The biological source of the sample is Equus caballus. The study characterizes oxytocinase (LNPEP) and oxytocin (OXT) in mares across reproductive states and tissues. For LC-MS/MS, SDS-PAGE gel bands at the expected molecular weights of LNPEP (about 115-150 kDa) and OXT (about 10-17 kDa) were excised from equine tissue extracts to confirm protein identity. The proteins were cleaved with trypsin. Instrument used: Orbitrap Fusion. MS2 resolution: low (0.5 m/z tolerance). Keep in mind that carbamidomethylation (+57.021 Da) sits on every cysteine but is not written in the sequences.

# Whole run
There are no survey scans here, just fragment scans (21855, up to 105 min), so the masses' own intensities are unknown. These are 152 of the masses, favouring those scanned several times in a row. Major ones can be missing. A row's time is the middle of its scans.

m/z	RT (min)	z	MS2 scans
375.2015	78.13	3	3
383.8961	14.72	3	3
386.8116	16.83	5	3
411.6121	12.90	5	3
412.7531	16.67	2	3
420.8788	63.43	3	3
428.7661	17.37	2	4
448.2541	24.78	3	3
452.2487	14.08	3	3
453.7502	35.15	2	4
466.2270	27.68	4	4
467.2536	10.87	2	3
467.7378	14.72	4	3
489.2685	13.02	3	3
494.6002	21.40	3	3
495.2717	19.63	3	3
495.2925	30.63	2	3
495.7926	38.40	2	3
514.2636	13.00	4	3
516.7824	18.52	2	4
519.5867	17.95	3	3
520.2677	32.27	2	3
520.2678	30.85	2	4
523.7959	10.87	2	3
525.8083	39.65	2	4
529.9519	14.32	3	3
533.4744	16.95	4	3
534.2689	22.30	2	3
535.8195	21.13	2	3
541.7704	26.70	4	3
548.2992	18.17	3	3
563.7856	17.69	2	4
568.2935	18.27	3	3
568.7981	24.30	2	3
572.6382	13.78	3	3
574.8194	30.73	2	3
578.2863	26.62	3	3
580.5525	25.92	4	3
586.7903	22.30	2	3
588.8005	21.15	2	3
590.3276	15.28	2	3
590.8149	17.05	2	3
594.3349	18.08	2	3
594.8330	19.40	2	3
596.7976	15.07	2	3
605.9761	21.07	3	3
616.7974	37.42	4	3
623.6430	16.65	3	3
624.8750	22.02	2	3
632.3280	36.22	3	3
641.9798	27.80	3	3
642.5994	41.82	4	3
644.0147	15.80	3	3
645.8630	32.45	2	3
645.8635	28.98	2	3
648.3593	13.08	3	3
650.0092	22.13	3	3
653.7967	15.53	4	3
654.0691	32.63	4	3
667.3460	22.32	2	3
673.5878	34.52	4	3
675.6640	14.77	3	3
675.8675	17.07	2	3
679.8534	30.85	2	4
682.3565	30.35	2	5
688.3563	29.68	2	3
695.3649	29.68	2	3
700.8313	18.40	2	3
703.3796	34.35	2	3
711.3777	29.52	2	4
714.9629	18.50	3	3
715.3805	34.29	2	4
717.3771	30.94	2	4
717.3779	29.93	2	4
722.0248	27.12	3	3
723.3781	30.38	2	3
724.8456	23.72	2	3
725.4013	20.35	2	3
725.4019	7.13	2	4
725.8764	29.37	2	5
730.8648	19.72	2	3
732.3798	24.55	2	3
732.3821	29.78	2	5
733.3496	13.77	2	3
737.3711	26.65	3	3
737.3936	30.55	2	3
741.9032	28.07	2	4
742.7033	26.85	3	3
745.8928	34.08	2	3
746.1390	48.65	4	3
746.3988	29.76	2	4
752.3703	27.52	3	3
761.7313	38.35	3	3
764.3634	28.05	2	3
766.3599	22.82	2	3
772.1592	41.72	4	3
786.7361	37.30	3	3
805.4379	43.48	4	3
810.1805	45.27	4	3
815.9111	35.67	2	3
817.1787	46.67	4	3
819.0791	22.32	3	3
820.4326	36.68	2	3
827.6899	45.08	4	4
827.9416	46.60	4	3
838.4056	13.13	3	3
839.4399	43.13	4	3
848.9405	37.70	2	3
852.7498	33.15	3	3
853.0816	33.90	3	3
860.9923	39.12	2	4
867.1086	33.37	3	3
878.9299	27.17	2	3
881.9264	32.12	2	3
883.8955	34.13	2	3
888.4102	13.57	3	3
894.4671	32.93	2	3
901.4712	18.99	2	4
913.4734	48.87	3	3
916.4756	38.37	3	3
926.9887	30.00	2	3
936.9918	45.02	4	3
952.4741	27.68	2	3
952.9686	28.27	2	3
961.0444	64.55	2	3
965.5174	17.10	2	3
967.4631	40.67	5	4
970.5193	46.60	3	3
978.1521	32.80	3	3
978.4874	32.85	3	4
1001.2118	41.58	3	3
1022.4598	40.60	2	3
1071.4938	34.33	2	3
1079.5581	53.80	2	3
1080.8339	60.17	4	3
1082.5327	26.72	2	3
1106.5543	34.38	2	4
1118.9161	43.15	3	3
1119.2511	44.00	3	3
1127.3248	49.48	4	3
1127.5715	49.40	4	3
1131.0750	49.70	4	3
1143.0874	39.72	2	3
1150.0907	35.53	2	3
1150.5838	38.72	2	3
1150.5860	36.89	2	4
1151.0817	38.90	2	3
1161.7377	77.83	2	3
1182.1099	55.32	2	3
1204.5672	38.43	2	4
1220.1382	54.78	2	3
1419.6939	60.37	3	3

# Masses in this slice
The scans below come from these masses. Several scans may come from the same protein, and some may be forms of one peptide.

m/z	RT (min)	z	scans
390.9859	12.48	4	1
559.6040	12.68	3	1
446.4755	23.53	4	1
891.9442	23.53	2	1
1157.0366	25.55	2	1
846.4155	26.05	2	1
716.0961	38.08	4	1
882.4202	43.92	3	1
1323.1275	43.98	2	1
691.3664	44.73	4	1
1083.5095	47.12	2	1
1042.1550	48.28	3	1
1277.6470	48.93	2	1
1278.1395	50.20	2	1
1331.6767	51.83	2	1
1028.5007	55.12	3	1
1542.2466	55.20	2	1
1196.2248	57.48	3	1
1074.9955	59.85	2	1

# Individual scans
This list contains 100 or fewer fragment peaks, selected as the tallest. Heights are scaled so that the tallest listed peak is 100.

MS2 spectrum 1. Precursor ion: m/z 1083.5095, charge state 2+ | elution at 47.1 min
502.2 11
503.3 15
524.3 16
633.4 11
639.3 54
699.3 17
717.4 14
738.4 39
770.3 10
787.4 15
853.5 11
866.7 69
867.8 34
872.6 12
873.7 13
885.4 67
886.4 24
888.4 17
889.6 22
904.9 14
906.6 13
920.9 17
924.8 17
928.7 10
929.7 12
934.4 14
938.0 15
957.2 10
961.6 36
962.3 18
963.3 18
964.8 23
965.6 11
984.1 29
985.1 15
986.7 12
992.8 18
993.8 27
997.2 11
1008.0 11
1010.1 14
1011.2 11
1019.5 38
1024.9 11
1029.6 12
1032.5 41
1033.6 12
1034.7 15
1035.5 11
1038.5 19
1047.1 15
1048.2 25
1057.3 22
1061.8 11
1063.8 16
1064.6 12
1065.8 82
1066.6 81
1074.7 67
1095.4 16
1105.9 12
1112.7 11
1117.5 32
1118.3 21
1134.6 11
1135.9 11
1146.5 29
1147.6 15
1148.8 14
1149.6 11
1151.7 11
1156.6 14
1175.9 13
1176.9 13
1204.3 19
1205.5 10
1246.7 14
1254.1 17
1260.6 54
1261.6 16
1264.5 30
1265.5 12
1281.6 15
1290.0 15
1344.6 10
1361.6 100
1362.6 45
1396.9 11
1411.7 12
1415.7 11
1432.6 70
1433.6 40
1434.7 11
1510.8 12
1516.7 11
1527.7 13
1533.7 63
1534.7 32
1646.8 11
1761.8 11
Annotated peaks: 524.3 (y4) | 639.3 (y5 +D) | 738.4 (y6 +V) | 885.4 (y7 +F) | 1032.5 (y8 +F) | 1146.5 (y9 +N) | 1260.6 (y10 +N) | 1361.6 (y11 +T) | 1432.6 (y12 +A) | 1533.7 (y13 +T) | 1646.8 (y14 +L) | 1761.8 (y15 +D) | 938.0 (y16++ +L) | 1019.5 (y17++ +Y) | 633.4 (b5) | 906.6 (b8 +TAT) | 1134.6 (b10 +NN) | 1281.6 (b11 +F) | 1527.7 (b13 +FV) | 1344.6 (y11-NH3) | 1516.7 (y13-NH3) | 502.2 (b4-H2O) | 503.3 (b4-NH3) | 787.4 (b7-H2O) | 888.4 (b8-H2O) | 1264.5 (b11-NH3) | 1411.7 (b12-NH3) | 1510.8 (b13-NH3) | 1074.7 (prec-H2O++) | 886.4 (y7 isotope) | 1033.6 (y8 isotope) | 1147.6 (y9 isotope) | 1261.6 (y10 isotope) | 1265.5 (b11-NH3 isotope) | 1362.6 (y11 isotope) | 1433.6 (y12 isotope) | 1534.7 (y13 isotope)
Match: QYLDLTATNNFFVDDYAR
Estimated probability: 0.99
Alternatives: none close
Protein: UDP-glucose ceramide glucosyltransferase-like 1 (UGGT1, A0A3Q2GVI2)

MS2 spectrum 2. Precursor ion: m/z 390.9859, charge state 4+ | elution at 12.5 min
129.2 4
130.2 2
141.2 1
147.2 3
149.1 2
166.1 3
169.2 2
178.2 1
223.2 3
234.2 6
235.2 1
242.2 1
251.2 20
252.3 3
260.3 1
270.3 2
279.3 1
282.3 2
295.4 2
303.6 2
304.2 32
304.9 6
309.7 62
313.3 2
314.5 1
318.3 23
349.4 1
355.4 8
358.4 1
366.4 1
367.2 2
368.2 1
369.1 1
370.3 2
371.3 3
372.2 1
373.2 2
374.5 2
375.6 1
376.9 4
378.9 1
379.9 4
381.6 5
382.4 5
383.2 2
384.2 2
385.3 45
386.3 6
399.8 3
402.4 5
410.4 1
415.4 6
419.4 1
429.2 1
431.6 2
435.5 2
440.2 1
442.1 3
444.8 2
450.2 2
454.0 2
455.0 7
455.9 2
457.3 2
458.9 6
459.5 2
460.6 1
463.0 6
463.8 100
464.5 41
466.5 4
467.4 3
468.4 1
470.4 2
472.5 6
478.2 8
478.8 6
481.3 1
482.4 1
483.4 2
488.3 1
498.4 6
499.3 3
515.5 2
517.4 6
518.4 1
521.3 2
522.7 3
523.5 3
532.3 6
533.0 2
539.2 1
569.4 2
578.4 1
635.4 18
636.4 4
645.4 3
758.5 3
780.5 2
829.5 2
Annotated peaks: 147.2 (y1 +K) | 517.4 (y4 +EQL) | 645.4 (y5 +K) | 758.5 (y6 +L) | 379.9 (y6++) | 415.4 (y7++ +A) | 463.8 (y8++ +P) | 309.7 (y8+++) | 532.3 (y9++ +H) | 355.4 (y9+++) | 385.3 (b3 +LRD) | 498.4 (b4 +L) | 635.4 (b5 +H) | 318.3 (b5++) | 458.9 (b8++ +PAL) | 386.3 (b3 isotope) | 518.4 (y4 isotope) | 636.4 (b5 isotope)
Match: LRDLHPALKEQLK
Estimated probability: 0.99
Alternatives: none close
Protein: UDP-glucose ceramide glucosyltransferase-like 1 (UGGT1, A0A3Q2GVI2)

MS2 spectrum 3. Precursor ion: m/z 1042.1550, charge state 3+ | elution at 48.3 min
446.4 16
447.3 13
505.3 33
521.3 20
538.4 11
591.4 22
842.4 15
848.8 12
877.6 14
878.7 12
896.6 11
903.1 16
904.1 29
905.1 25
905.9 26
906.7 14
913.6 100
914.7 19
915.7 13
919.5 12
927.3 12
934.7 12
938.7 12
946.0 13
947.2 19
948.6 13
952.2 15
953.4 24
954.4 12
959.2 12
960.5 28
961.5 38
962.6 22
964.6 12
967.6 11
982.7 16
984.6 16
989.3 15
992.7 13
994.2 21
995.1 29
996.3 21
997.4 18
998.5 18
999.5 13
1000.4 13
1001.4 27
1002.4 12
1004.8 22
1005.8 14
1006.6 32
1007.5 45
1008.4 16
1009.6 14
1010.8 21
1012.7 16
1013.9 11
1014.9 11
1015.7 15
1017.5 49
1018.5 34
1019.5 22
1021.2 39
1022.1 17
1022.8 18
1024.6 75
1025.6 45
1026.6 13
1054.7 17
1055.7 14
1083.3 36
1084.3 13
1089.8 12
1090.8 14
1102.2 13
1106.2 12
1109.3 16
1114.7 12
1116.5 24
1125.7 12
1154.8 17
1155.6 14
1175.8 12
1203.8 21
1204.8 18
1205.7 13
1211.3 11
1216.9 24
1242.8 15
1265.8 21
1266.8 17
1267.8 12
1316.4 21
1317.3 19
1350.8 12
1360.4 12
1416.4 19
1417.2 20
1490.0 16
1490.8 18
Annotated peaks: 960.5 (y8) | 1017.5 (y9 +G) | 1116.5 (y10 +V) | 947.2 (y18++) | 982.7 (y19++ +A) | 961.5 (b19++) | 1054.7 (b21++ +SV) | 1083.3 (b22++ +G) | 1242.8 (b25++ +GM[Oxidation]D) | 1416.4 (b28++ +FSL) | 1490.0 (b29++ +F) | 1316.4 (b26++ or y26-H2O++) | 1350.8 (y12 or b27-H2O++) | 1018.5 (y9 isotope)
Match: M[Oxidation]AKEETAEALAAGADIGEFSVGGM[Oxidation]DFSLFK
Estimated probability: 0.99
Alternatives: none close
Protein: UDP-glucose ceramide glucosyltransferase-like 1 (UGGT1, A0A3Q2GVI2)

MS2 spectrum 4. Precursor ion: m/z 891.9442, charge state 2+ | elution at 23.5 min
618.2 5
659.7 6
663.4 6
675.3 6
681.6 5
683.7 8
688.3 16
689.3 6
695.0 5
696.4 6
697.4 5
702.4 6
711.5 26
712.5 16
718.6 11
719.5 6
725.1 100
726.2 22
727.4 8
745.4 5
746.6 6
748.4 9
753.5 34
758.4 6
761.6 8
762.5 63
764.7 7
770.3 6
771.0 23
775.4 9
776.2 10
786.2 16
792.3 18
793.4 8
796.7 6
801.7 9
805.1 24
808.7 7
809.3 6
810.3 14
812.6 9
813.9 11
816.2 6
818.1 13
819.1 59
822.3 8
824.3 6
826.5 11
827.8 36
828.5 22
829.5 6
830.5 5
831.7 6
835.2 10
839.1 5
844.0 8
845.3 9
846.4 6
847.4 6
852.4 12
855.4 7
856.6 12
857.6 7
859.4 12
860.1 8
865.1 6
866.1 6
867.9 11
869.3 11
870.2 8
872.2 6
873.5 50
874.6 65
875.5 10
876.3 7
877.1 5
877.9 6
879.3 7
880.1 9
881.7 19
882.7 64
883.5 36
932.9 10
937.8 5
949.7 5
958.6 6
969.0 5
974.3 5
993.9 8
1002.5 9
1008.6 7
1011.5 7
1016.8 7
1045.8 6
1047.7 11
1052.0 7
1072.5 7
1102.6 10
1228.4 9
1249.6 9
Annotated peaks: 711.5 (y6) | 826.5 (y7 +D) | 1102.6 (y9 +FE) | 1249.6 (y10 +F) | 771.0 (y12++ +YQ) | 828.5 (b6) | 1072.5 (b8 +ED) | 1228.4 (b9 +R) | 762.5 (b12++ +HSA) | 819.1 (b13++ +I) | 663.4 (b5-H2O) | 810.3 (b6-H2O) | 882.7 (prec-H2O++) | 829.5 (b6 isotope)
Match: IEYQFFEDRHSAIK
Estimated probability: 0.99
Alternatives: none close
Protein: UDP-glucose ceramide glucosyltransferase-like 1 (UGGT1, A0A3Q2GVI2)

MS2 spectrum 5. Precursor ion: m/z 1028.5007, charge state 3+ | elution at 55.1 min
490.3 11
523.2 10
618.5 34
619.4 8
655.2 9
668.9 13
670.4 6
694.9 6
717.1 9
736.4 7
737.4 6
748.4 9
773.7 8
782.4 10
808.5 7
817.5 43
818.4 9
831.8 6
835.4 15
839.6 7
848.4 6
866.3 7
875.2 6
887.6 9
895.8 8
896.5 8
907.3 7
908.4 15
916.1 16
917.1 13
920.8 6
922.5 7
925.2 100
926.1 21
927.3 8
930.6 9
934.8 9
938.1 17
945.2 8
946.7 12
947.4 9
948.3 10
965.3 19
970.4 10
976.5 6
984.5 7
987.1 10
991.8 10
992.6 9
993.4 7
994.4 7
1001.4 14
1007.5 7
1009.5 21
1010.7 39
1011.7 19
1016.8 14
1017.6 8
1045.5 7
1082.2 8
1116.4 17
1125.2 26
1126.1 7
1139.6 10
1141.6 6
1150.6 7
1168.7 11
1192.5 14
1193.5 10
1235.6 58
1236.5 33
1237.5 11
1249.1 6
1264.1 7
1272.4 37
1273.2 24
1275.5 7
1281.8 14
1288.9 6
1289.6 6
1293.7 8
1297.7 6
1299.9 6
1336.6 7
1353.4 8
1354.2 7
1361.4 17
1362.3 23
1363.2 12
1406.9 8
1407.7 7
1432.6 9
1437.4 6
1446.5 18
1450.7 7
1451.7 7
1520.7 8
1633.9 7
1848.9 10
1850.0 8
Annotated peaks: 490.3 (y4) | 736.4 (y6 +M[Oxidation]V) | 922.5 (y7 +W) | 1009.5 (y8 +S) | 1235.6 (y10 +PE) | 618.5 (y10++) | 1336.6 (y11 +T) | 668.9 (y11++) | 1450.7 (y12 +N) | 782.4 (y13++ +L) | 839.6 (y14++ +N) | 895.8 (y15++ +L) | 946.7 (y16++ +T) | 1125.2 (y19++ +PLF) | 1168.7 (y20++ +S) | 523.2 (b4) | 748.4 (b6 +PQ) | 835.4 (b7 +S) | 1045.5 (b9 +PL) | 1192.5 (b10 +F) | 1293.7 (b11 +T) | 1406.9 (b12 +L) | 1520.7 (b13 +N) | 1633.9 (b14 +L) | 817.5 (b14++) | 1848.9 (b16 +NT) | 925.2 (b16++) | 1297.7 (b22++) | 1362.3 (b23++ +E) | 1432.6 (y12-H2O) | 1272.4 (y22-H2O++) | 1275.5 (b11-H2O) | 808.5 (b14-H2O++) | 916.1 (b16-H2O++) | 1193.5 (b10 isotope) | 1236.5 (y10 isotope) | 1407.7 (b12 isotope) | 1451.7 (y12 isotope) | 1850.0 (b16 isotope)
Match: FLDM[Oxidation]PQSPLFTLNLNTPESWM[Oxidation]VESVR
Estimated probability: 0.99
Alternatives: none close
Protein: UDP-glucose ceramide glucosyltransferase-like 1 (UGGT1, A0A3Q2GVI2)

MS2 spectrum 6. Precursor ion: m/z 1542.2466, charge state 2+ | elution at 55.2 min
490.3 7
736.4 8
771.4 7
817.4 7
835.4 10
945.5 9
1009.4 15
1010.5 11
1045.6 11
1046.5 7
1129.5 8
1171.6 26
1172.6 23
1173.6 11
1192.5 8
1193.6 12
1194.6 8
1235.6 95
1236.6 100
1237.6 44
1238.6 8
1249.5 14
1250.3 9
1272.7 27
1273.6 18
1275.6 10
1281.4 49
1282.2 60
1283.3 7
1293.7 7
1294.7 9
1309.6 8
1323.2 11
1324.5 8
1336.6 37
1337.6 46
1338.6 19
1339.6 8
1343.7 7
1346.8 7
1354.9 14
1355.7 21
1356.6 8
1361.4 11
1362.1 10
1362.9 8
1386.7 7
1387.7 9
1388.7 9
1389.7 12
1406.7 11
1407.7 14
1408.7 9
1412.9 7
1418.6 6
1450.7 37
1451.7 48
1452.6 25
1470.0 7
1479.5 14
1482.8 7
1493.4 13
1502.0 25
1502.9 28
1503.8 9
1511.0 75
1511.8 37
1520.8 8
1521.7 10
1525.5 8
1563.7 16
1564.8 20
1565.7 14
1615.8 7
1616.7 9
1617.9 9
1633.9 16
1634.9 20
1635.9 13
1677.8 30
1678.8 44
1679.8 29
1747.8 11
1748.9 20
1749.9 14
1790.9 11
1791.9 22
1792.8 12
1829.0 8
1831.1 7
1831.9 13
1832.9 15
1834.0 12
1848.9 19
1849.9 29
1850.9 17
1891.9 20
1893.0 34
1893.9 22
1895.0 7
Same neutral mass as scan 5, at another charge and at about the same time. Recurring here: that scan's b14, b16, y4, y6, y8, y10, y11 and y12.
Annotated peaks: 490.3 (y4) | 736.4 (y6 +M[Oxidation]V) | 1009.4 (y8 +SW) | 1235.6 (y10 +PE) | 1336.6 (y11 +T) | 1450.7 (y12 +N) | 1563.7 (y13 +L) | 1677.8 (y14 +N) | 1790.9 (y15 +L) | 1891.9 (y16 +T) | 1281.4 (y22++) | 1354.9 (y23++ +M[Oxidation]) | 835.4 (b7) | 1045.6 (b9 +PL) | 1192.5 (b10 +F) | 1293.7 (b11 +T) | 1406.7 (b12 +L) | 1520.8 (b13 +N) | 1633.9 (b14 +L) | 1747.8 (b15 +N) | 1848.9 (b16 +T) | 817.4 (b7-H2O) | 1275.6 (b11-H2O) | 1388.7 (b12-H2O) | 1389.7 (b12-NH3) | 1502.9 (b13-H2O) | 1615.8 (b14-H2O) | 1616.7 (b14-NH3) | 1831.1 (b16-H2O) | 1831.9 (b16-NH3) | 1010.5 (y8 isotope) | 1046.5 (b9 isotope) | 1503.8 (b13-H2O isotope) | 1617.9 (b14-NH3 isotope) | 1634.9 (b14 isotope) | 1832.9 (b16-NH3 isotope)
Match: FLDM[Oxidation]PQSPLFTLNLNTPESWM[Oxidation]VESVR
Estimated probability: 0.99
Alternatives: none close
Protein: UDP-glucose ceramide glucosyltransferase-like 1 (UGGT1, A0A3Q2GVI2)

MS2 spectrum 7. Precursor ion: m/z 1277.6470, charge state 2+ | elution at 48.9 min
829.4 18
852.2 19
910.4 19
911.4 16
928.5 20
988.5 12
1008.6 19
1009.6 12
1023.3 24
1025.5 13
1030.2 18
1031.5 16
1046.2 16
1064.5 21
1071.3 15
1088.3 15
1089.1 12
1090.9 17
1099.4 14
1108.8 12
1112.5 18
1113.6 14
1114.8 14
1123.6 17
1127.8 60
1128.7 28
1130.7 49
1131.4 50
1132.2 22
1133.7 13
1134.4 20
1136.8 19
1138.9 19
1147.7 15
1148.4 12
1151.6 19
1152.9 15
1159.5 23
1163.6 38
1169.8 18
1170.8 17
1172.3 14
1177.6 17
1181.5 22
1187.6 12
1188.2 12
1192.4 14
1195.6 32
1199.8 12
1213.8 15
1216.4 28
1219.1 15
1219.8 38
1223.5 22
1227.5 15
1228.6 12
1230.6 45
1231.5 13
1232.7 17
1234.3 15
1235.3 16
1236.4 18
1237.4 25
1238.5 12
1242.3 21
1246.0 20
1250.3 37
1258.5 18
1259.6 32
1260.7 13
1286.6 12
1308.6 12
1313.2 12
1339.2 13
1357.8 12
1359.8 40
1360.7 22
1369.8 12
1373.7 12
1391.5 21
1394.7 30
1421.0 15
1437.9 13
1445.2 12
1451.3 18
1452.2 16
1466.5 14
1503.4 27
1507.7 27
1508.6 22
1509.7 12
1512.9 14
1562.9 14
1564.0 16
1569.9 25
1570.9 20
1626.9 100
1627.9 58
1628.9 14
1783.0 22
Annotated peaks: 1163.6 (y10) | 1359.8 (y12 +PV) | 1569.9 (y14 +PL) | 1626.9 (y15 +G) | 1783.0 (y17 +GV) | 1071.3 (y20++ +EQT) | 1234.3 (y22++ +YY) | 829.4 (b7) | 928.5 (b8 +V) | 1195.6 (b11 +GPL) | 910.4 (b8-H2O) | 1373.7 (b13-H2O) | 1064.5 (b10-H2O or y9) | 1360.7 (y12 isotope) | 1570.9 (y14 isotope) | 1627.9 (y15 isotope)
Match: SYYEQTGVGPLPVVLFNGM[Oxidation]PLEK
Estimated probability: 0.90
Alternatives: none close
Protein: UDP-glucose ceramide glucosyltransferase-like 1 (UGGT1, A0A3Q2GVI2)

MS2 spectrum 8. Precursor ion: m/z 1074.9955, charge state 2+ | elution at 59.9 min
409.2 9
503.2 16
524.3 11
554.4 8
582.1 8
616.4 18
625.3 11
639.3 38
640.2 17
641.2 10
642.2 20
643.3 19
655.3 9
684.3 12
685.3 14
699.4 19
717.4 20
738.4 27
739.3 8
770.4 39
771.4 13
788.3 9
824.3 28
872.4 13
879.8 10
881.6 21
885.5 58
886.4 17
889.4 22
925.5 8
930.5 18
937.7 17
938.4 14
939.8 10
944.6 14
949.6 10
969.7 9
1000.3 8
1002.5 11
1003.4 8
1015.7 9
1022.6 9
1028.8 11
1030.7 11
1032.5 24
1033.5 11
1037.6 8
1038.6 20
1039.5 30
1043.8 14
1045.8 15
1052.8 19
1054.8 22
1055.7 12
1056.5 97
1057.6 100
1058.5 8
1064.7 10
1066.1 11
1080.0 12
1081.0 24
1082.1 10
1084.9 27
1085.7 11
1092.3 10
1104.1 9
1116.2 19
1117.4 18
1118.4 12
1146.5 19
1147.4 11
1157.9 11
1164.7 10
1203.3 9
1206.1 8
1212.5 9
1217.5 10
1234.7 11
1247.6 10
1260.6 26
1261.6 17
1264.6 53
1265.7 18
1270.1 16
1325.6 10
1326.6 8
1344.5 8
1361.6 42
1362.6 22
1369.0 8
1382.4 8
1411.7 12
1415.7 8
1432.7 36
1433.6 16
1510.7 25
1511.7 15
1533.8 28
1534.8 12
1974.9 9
Compared with scan 1, the neutral mass is about 17.03 Da lighter. The peaks in common include that scan's y6, y7, y8, y9, y10, y11, y12 and y13. Moved by the same mass: that scan's b5 to 616.4, b8 to 889.4, b11 to 1264.6, b13 to 1510.7.
Annotated peaks: 409.2 (y3 +YAR) | 524.3 (y4 +D) | 639.3 (y5 +D) | 738.4 (y6 +V) | 885.5 (y7 +F) | 1032.5 (y8 +F) | 1146.5 (y9 +N) | 1260.6 (y10 +N) | 1361.6 (y11 +T) | 1432.7 (y12 +A) | 1533.8 (y13 +T) | 881.6 (y15++ +DL) | 503.2 (b4) | 616.4 (b5 +L) | 717.4 (b6 +T) | 788.3 (b7 +A) | 889.4 (b8 +T) | 1264.6 (b11 +NNF) | 1411.7 (b12 +F) | 1510.7 (b13 +V) | 1974.9 (b17) | 1415.7 (y12-NH3) | 699.4 (b6-H2O) | 770.4 (b7-H2O) | 872.4 (b8-NH3) | 1247.6 (b11-NH3) | 1066.1 (prec-H2O++) | 640.2 (y5 isotope) | 739.3 (y6 isotope) | 886.4 (y7 isotope) | 1033.5 (y8 isotope) | 1147.4 (y9 isotope) | 1261.6 (y10 isotope) | 1265.7 (b11 isotope) | 1362.6 (y11 isotope) | 1433.6 (y12 isotope) | 1511.7 (b13 isotope) | 1534.8 (y13 isotope)
Match: [Gln->pyro-Glu]-QYLDLTATNNFFVDDYAR
Estimated probability: 0.99
Alternatives: none close
Protein: UDP-glucose ceramide glucosyltransferase-like 1 (UGGT1, A0A3Q2GVI2)

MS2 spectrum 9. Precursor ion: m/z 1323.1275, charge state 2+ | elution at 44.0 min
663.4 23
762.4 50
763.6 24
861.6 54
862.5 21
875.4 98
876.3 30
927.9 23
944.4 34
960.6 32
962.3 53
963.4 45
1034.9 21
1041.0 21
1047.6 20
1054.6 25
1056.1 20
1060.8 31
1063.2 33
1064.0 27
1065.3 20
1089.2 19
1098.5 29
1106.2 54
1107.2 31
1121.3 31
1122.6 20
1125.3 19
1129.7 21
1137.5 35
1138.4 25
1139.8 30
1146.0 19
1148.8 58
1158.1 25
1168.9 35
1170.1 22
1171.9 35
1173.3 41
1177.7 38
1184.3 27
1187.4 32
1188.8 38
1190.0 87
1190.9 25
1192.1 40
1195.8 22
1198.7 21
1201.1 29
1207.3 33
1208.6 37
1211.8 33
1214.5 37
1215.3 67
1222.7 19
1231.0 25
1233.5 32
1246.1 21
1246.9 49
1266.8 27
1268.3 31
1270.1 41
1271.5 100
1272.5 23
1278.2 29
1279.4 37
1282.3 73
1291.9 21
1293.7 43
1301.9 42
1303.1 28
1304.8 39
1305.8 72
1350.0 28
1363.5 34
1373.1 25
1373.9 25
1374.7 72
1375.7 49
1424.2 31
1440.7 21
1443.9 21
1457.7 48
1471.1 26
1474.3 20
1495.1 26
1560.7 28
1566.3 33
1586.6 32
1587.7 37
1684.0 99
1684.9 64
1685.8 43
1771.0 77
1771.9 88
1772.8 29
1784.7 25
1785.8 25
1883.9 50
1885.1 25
Annotated peaks: 663.4 (y5) | 762.4 (y6 +V) | 861.6 (y7 +V) | 960.6 (y8 +V) | 1188.8 (y10 +EV) | 1374.7 (y12 +AD) | 1684.0 (y15 +PPD) | 1771.0 (y16 +S) | 1148.8 (y21++) | 1192.1 (y22++ +S) | 875.4 (b8) | 962.3 (b9 +S) | 1271.5 (b12 +PPD) | 1457.7 (b14 +AD) | 1784.7 (b17 +EVV) | 1883.9 (b18 +V) | 944.4 (b9-H2O) | 1586.6 (b15 or y14) | 763.6 (y6 isotope) | 862.5 (y7 isotope) | 876.3 (b8 isotope) | 1272.5 (b12 isotope) | 1375.7 (y12 isotope) | 1684.9 (y15 isotope) | 1771.9 (y16 isotope) | 1785.8 (b17 isotope)
Match: VYSHDGTDSPPDADEVVVVLNNFR
Estimated probability: 0.90
Alternatives: none close
Protein: UDP-glucose ceramide glucosyltransferase-like 1 (UGGT1, A0A3Q2GVI2)

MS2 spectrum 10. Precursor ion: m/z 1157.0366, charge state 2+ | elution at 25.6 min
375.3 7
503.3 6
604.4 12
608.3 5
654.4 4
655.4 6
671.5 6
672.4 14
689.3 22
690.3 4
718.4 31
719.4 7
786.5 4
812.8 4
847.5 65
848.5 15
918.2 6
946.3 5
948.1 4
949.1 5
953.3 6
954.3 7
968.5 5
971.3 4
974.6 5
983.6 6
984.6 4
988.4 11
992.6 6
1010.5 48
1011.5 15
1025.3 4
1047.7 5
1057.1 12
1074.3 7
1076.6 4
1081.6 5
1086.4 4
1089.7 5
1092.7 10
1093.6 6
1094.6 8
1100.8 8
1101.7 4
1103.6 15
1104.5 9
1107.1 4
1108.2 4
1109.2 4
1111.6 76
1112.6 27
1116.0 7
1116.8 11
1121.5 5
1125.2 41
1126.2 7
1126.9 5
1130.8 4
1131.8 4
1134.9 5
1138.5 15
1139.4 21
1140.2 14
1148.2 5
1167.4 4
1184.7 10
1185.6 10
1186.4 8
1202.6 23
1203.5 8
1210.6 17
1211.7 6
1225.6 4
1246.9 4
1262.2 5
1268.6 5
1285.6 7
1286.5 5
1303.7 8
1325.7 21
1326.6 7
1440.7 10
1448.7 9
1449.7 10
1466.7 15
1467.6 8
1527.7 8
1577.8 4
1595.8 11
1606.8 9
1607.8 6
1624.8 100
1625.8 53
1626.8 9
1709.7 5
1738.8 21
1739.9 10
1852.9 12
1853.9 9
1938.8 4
Annotated peaks: 375.3 (y3 +ISR) | 503.3 (y4 +Q) | 604.4 (y5 +T) | 718.4 (y6 +N) | 847.5 (y7 +E) | 1010.5 (y8 +Y) | 1111.6 (y9 +T) | 1210.6 (y10 +V) | 1325.7 (y11 +D) | 1440.7 (y12 +D) | 1527.7 (y13 +S) | 1624.8 (y14 +P) | 1738.8 (y15 +N) | 1852.9 (y16 +N) | 983.6 (y17++ +I) | 1057.1 (y18++ +M[Oxidation]) | 689.3 (b6) | 786.5 (b7 +P) | 988.4 (b9 +SD) | 1103.6 (b10 +D) | 1202.6 (b11 +V) | 1303.7 (b12 +T) | 1466.7 (b13 +Y) | 1595.8 (b14 +E) | 1709.7 (b15 +N) | 1938.8 (b17 +TQ) | 1094.6 (y9-NH3) | 1606.8 (y14-H2O) | 671.5 (b6-H2O) | 672.4 (b6-NH3) | 1086.4 (b10-NH3) | 1184.7 (b11-H2O) | 1285.6 (b12-H2O) | 1448.7 (b13-H2O) | 1449.7 (b13-NH3) | 1577.8 (b14-H2O) | 1148.2 (prec-H2O++) | 690.3 (b6 isotope) | 719.4 (y6 isotope) | 848.5 (y7 isotope) | 1011.5 (y8 isotope) | 1104.5 (b10 isotope) | 1112.6 (y9 isotope) | 1203.5 (b11 isotope) | 1211.7 (y10 isotope) | 1326.6 (y11 isotope) | 1467.6 (b13 isotope) | 1625.8 (y14 isotope) | 1739.9 (y15 isotope) | 1853.9 (y16 isotope)
Match: ISM[Oxidation]INNPSDDVTYENTQISR
Estimated probability: 0.99
Alternatives: none close
Protein: UDP-glucose ceramide glucosyltransferase-like 1 (UGGT1, A0A3Q2GVI2)

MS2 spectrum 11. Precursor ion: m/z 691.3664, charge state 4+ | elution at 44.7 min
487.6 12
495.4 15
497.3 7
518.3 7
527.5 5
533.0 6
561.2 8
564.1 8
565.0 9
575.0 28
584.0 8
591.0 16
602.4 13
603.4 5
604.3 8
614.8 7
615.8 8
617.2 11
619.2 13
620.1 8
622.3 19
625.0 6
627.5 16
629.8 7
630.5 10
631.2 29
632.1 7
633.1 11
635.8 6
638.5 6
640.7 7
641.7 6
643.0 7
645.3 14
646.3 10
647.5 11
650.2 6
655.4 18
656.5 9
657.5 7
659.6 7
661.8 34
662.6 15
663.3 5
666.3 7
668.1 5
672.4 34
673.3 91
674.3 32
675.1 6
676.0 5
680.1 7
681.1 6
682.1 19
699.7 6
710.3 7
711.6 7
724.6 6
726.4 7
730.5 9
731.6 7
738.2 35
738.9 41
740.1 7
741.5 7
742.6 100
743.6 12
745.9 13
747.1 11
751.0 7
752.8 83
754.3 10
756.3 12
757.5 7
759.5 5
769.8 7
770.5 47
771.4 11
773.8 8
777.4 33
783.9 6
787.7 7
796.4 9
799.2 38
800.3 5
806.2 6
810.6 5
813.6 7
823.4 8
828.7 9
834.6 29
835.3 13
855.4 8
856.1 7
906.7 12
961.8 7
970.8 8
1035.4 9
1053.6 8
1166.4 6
Annotated peaks: 742.6 (y13++) | 799.2 (y14++ +L) | 970.8 (y17++ +ETL) | 647.5 (y17+++) | 796.4 (y21+++) | 834.6 (y22+++ +D) | 710.3 (b6) | 823.4 (b7 +L) | 1166.4 (b10 +ETL) | 1035.4 (b9-H2O) | 730.5 (b13-H2O++)
Match: TCDFDALETLLPTASERPKPLLFK
Estimated probability: 0.99
Alternatives: none close
Protein: UDP-glucose ceramide glucosyltransferase-like 1 (UGGT1, A0A3Q2GVI2)

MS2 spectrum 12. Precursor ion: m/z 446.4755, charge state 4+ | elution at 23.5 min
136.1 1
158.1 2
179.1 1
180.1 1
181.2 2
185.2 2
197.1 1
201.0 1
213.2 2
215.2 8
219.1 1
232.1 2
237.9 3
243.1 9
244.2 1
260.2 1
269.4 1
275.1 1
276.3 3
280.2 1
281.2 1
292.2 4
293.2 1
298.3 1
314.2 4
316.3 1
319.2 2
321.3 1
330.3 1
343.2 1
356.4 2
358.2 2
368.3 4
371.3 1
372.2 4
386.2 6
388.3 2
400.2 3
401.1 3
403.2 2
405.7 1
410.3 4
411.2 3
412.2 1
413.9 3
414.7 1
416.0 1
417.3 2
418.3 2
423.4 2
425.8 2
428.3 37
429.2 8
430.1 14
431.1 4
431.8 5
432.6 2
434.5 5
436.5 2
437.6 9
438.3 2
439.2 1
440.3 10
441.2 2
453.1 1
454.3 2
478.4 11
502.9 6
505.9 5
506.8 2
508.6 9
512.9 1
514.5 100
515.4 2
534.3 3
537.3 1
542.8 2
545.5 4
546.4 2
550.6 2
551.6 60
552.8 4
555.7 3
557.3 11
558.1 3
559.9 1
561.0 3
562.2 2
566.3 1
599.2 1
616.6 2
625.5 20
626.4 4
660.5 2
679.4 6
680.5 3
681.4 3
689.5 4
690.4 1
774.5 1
Annotated peaks: 418.3 (y4) | 478.4 (y8++) | 551.6 (y9++ +F) | 625.5 (y10++ +F) | 514.5 (y12+++ +YQ) | 557.3 (y13+++ +E) | 243.1 (b2 +IE) | 534.3 (b4 +YQ) | 681.4 (b5 +F) | 215.2 (a2) | 508.6 (b12+++ or y12-H2O+++)
Match: IEYQFFEDRHSAIK
Estimated probability: 0.99
Alternatives: none close
Protein: UDP-glucose ceramide glucosyltransferase-like 1 (UGGT1, A0A3Q2GVI2)

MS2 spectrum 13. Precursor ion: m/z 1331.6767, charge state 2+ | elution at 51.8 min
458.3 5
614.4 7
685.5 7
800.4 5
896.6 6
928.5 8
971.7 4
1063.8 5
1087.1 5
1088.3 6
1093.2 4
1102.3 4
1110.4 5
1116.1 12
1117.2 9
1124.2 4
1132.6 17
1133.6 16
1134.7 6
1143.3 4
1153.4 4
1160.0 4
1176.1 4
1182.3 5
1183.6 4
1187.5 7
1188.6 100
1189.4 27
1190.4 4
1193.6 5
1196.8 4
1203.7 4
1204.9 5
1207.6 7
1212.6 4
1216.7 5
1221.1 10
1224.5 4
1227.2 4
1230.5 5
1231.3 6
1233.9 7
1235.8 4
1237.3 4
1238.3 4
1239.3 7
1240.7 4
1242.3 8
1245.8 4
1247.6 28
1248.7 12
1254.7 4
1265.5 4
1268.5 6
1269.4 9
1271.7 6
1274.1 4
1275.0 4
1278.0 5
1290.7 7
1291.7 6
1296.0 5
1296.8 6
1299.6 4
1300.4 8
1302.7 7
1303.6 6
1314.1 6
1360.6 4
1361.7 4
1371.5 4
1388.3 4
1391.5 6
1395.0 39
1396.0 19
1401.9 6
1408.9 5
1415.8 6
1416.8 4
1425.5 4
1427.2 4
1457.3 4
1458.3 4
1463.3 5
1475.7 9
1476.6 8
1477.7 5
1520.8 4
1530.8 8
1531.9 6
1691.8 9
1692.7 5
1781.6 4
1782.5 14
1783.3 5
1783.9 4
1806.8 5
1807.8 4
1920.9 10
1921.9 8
Annotated peaks: 458.3 (y4) | 614.4 (y6 +GV) | 685.5 (y7 +A) | 800.4 (y8 +D) | 928.5 (y9 +Q) | 1132.6 (y11 +GM[Oxidation]) | 1247.6 (y12 +D) | 1360.6 (y13 +I) | 1475.7 (y14 +D) | 1691.8 (y16 +SE) | 1806.8 (y17 +D) | 1920.9 (y18 +N) | 1187.5 (b11) | 1302.7 (b12 +D) | 1415.8 (b13 +I) | 1530.8 (b14 +D) | 1230.5 (y12-NH3) | 1248.7 (y12 isotope) | 1303.6 (b12 isotope) | 1361.7 (y13 isotope) | 1416.8 (b13 isotope) | 1476.6 (y14 isotope) | 1531.9 (b14 isotope) | 1692.7 (y16 isotope) | 1807.8 (y17 isotope) | 1921.9 (y18 isotope)
Match: LGLIFVVNDSEDIDGM[Oxidation]QDAGVAVLR
Estimated probability: 0.99
Alternatives: none close
Protein: UDP-glucose ceramide glucosyltransferase-like 1 (UGGT1, A0A3Q2GVI2)

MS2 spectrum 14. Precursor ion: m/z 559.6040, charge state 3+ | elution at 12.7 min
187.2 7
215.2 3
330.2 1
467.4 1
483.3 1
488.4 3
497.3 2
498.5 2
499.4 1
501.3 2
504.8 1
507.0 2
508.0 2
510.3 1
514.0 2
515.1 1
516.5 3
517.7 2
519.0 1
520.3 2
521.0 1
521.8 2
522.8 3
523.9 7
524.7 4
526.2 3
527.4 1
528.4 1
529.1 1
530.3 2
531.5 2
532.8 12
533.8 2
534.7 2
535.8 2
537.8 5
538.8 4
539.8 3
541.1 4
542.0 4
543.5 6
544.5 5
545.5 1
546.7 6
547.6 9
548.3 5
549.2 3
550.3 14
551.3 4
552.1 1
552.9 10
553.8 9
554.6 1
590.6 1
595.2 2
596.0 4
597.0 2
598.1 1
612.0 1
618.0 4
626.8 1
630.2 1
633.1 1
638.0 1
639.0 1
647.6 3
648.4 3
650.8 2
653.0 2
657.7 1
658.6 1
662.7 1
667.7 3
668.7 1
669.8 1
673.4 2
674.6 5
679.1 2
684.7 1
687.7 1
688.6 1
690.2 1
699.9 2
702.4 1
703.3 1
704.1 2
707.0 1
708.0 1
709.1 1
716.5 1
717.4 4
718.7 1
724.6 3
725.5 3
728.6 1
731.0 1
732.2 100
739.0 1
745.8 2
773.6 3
Annotated peaks: 537.8 (y9++) | 618.0 (y10++ +C) | 732.2 (y12++ +DL) | 215.2 (b2 +TI)
Match: TIDLCNNPM[Oxidation]TKEPK
Estimated probability: 0.25
Alternatives: another sequence or form, probability 0.75
Protein: UDP-glucose ceramide glucosyltransferase-like 1 (UGGT1, A0A3Q2GVI2), if the peptide is right

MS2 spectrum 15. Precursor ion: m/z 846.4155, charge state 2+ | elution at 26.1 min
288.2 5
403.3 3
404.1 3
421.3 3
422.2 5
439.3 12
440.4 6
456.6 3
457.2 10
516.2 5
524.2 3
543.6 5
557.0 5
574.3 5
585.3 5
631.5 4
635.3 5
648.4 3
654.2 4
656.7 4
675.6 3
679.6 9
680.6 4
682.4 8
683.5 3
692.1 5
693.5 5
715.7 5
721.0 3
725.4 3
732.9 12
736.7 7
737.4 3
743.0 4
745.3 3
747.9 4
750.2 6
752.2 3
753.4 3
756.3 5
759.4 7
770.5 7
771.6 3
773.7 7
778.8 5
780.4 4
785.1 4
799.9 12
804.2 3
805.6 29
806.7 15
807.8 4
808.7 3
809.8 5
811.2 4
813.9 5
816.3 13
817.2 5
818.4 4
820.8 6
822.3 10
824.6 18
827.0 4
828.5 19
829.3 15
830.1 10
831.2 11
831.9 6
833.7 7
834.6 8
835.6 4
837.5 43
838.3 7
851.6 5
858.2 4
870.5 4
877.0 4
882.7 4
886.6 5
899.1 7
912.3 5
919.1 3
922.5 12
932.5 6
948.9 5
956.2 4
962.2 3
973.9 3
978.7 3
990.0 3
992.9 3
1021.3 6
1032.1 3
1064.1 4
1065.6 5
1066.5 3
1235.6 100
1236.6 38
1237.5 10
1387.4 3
Annotated peaks: 288.2 (y2 +IR) | 403.3 (y3 +D) | 851.6 (y7) | 922.5 (y8 +A) | 1235.6 (y11 +PSE) | 682.4 (y12++ +Q) | 732.9 (y13++ +T) | 457.2 (b4) | 770.5 (b7 +PSE) | 439.3 (b4-H2O) | 753.4 (b7-NH3) | 824.6 (b8-NH3) | 837.5 (prec-H2O++) | 771.6 (b7 isotope) | 1236.6 (y11 isotope)
Match: LNTQPSEADYAVDIR
Estimated probability: 0.99
Alternatives: none close
Protein: UDP-glucose ceramide glucosyltransferase-like 1 (UGGT1, A0A3Q2GVI2)

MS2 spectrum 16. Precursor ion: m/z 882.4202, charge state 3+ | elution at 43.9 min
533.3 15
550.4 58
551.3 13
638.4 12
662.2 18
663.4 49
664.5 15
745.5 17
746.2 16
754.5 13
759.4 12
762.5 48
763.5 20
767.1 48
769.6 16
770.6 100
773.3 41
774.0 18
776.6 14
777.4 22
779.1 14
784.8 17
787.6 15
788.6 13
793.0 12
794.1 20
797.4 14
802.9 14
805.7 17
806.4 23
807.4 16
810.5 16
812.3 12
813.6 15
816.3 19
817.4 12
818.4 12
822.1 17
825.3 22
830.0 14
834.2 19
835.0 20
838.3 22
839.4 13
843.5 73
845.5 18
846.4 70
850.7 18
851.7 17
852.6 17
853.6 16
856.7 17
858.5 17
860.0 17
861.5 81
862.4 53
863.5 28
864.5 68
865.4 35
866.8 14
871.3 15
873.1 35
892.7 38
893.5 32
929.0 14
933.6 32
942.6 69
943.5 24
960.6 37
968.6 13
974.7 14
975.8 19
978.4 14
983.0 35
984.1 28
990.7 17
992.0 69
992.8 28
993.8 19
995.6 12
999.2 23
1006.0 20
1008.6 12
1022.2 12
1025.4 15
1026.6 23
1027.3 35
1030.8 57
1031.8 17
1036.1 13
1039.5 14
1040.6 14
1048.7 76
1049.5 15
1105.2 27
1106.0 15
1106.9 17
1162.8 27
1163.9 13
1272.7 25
Same neutral mass as scan 9, at another charge and at about the same time. Recurring here: that scan's y5, y6, y7 and y8.
Annotated peaks: 550.4 (y4) | 663.4 (y5 +L) | 762.5 (y6 +V) | 861.5 (y7 +V) | 960.6 (y8 +V) | 992.0 (b19++) | 1048.7 (b20++ +L) | 1162.8 (b22++ +NN) | 533.3 (y4-NH3) | 745.5 (y13++ or y6-NH3) | 794.1 (b15++ or y14++) | 843.5 (b16++ or y7-H2O) | 942.6 (b18++ or y8-H2O) | 551.3 (y4 isotope) | 664.5 (y5 isotope) | 763.5 (y6 isotope) | 862.4 (y7 isotope)
Match: VYSHDGTDSPPDADEVVVVLNNFR
Estimated probability: 0.99
Alternatives: none close
Protein: UDP-glucose ceramide glucosyltransferase-like 1 (UGGT1, A0A3Q2GVI2)

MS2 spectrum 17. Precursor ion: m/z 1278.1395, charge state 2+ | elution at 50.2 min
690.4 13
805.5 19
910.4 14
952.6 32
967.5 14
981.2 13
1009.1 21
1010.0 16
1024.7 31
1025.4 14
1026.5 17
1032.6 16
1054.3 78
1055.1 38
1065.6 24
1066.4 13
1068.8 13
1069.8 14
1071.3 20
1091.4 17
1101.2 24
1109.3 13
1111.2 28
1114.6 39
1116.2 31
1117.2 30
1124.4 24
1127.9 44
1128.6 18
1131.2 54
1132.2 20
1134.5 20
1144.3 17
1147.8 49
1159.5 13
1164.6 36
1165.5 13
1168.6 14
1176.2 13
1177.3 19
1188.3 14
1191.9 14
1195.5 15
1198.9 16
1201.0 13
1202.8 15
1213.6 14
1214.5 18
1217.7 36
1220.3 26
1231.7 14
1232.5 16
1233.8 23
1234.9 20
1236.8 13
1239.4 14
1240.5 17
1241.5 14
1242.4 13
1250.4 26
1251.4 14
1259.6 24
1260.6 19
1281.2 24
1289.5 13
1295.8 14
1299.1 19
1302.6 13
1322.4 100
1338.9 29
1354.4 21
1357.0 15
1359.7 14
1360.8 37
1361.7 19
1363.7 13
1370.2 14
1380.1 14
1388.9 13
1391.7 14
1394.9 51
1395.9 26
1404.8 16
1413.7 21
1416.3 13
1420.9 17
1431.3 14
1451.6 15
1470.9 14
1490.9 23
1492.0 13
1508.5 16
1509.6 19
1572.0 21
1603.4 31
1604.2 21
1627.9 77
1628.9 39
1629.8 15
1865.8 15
Annotated peaks: 690.4 (y6) | 805.5 (y7 +N[Deamidated]) | 952.6 (y8 +F) | 1164.6 (y10 +VL) | 1360.8 (y12 +PV) | 1627.9 (y15 +GPL) | 1195.5 (b11) | 1391.7 (b13 +PV) | 1490.9 (b14 +V) | 1865.8 (b17 +LFN[Deamidated]) | 910.4 (b8-H2O) | 967.5 (b9-H2O) | 1065.6 (y9 or b10-NH3) | 1165.5 (y10 isotope) | 1361.7 (y12 isotope) | 1492.0 (b14 isotope) | 1628.9 (y15 isotope)
Match: SYYEQTGVGPLPVVLFN[Deamidated]GM[Oxidation]PLEK
Estimated probability: 0.60
Alternatives: another sequence or form, probability 0.40
Protein: UDP-glucose ceramide glucosyltransferase-like 1 (UGGT1, A0A3Q2GVI2), if the peptide is right

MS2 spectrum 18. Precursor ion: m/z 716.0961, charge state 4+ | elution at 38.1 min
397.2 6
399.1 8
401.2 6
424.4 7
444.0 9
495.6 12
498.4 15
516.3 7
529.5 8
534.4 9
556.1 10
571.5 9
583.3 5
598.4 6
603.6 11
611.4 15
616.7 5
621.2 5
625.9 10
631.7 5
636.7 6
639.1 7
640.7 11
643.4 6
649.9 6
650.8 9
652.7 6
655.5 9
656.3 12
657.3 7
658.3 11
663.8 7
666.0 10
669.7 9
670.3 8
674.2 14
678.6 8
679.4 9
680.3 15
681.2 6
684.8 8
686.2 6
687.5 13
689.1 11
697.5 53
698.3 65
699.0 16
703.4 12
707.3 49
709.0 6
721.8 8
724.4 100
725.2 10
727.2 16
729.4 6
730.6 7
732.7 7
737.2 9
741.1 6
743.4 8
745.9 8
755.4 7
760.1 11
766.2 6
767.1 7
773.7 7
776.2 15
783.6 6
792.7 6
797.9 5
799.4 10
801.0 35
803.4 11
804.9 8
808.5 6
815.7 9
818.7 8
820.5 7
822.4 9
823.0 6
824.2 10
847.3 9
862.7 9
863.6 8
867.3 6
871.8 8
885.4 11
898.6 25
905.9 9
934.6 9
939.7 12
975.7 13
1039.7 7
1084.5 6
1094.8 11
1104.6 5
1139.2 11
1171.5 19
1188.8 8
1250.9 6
Annotated peaks: 424.4 (y3 +YNK) | 674.2 (y5 +HI) | 939.7 (y15++) | 1039.7 (y17++ +EA) | 1139.2 (y19++ +AQ) | 1188.8 (y20++ +V) | 847.3 (y21+++ +Y) | 656.3 (b6) | 885.4 (y22+++ or a8) | 1094.8 (b19++ or y18-H2O++) | 657.3 (b6 isotope)
Match: AHNYVAQEADDYHAFQTLIHIYNK
Estimated probability: 0.99
Alternatives: none close
Protein: UDP-glucose ceramide glucosyltransferase-like 1 (UGGT1, A0A3Q2GVI2)

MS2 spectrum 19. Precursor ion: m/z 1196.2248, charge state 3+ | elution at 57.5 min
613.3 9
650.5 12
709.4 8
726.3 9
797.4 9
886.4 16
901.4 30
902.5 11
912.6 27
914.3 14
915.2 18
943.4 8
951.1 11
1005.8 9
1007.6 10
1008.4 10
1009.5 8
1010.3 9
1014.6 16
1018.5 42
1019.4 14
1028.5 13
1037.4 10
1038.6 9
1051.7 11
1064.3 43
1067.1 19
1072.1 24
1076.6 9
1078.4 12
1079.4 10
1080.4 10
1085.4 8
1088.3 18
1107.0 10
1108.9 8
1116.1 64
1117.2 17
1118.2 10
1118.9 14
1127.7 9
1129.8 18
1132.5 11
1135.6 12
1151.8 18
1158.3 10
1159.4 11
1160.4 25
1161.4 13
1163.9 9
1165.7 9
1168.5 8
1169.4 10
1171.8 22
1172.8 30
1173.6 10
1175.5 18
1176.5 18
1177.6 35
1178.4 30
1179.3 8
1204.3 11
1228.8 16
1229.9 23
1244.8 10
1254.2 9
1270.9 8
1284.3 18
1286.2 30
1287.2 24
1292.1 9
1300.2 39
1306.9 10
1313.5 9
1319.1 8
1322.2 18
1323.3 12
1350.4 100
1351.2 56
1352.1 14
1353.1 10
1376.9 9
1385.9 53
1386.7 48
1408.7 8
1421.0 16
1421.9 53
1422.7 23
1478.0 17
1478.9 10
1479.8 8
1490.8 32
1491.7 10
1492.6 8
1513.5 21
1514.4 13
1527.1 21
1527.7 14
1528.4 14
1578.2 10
Annotated peaks: 1005.8 (y18++) | 1228.8 (y22++) | 1286.2 (y23++ +D) | 1350.4 (y25++ +GA) | 1385.9 (y26++ +A) | 1478.0 (y28++ +LA) | 1513.5 (y29++ +A) | 886.4 (b9) | 943.4 (b10 +G) | 1014.6 (b11 +A) | 726.3 (b7-H2O) | 797.4 (b8-H2O) | 1177.6 (b24-H2O++)
Match: EETAEALAAGADIGEFSVGGM[Oxidation]DFSLFKEVFESSK isolated at M+2
Estimated probability: 0.90
Alternatives: none close
Protein: UDP-glucose ceramide glucosyltransferase-like 1 (UGGT1, A0A3Q2GVI2)

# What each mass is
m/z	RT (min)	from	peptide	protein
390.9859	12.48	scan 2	LRDLHPALKEQLK	UGGT1
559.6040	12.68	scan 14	TIDLCNNPM[Oxidation]TKEPK (only a guess)	UGGT1, if the peptide is right
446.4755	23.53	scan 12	IEYQFFEDRHSAIK	UGGT1
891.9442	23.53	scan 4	IEYQFFEDRHSAIK	UGGT1
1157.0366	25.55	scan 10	ISM[Oxidation]INNPSDDVTYENTQISR	UGGT1
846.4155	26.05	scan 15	LNTQPSEADYAVDIR	UGGT1
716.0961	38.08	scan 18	AHNYVAQEADDYHAFQTLIHIYNK	UGGT1
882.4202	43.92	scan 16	VYSHDGTDSPPDADEVVVVLNNFR	UGGT1
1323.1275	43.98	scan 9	VYSHDGTDSPPDADEVVVVLNNFR	UGGT1
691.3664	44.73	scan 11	TCDFDALETLLPTASERPKPLLFK	UGGT1
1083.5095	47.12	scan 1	QYLDLTATNNFFVDDYAR	UGGT1
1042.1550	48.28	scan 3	M[Oxidation]AKEETAEALAAGADIGEFSVGGM[Oxidation]DFSLFK	UGGT1
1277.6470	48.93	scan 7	SYYEQTGVGPLPVVLFNGM[Oxidation]PLEK	UGGT1
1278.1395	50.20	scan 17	SYYEQTGVGPLPVVLFN[Deamidated]GM[Oxidation]PLEK (uncertain)	UGGT1, if the peptide is right
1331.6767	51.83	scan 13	LGLIFVVNDSEDIDGM[Oxidation]QDAGVAVLR	UGGT1
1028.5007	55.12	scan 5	FLDM[Oxidation]PQSPLFTLNLNTPESWM[Oxidation]VESVR	UGGT1
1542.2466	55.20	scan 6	FLDM[Oxidation]PQSPLFTLNLNTPESWM[Oxidation]VESVR	UGGT1
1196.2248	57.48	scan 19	EETAEALAAGADIGEFSVGGM[Oxidation]DFSLFKEVFESSK isolated at M+2	UGGT1
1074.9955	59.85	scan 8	[Gln->pyro-Glu]-QYLDLTATNNFFVDDYAR	UGGT1

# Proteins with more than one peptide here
- Scans 1, 2, 3, 4, 5, 6, 7, 8, 9, 10, 11, 12, 13, 15, 16, 18 and 19: 13 peptides of UDP-glucose ceramide glucosyltransferase-like 1 (UGGT1, A0A3Q2GVI2). These scans cover residues 203-226, 335-347, 485-499, 574-622, 666-688, 750-767, 830-849, 870-906, 1001-1014, 1098-1123 and 1215-1238 of its 1594 residues. Scans 14 and 17 may belong here too.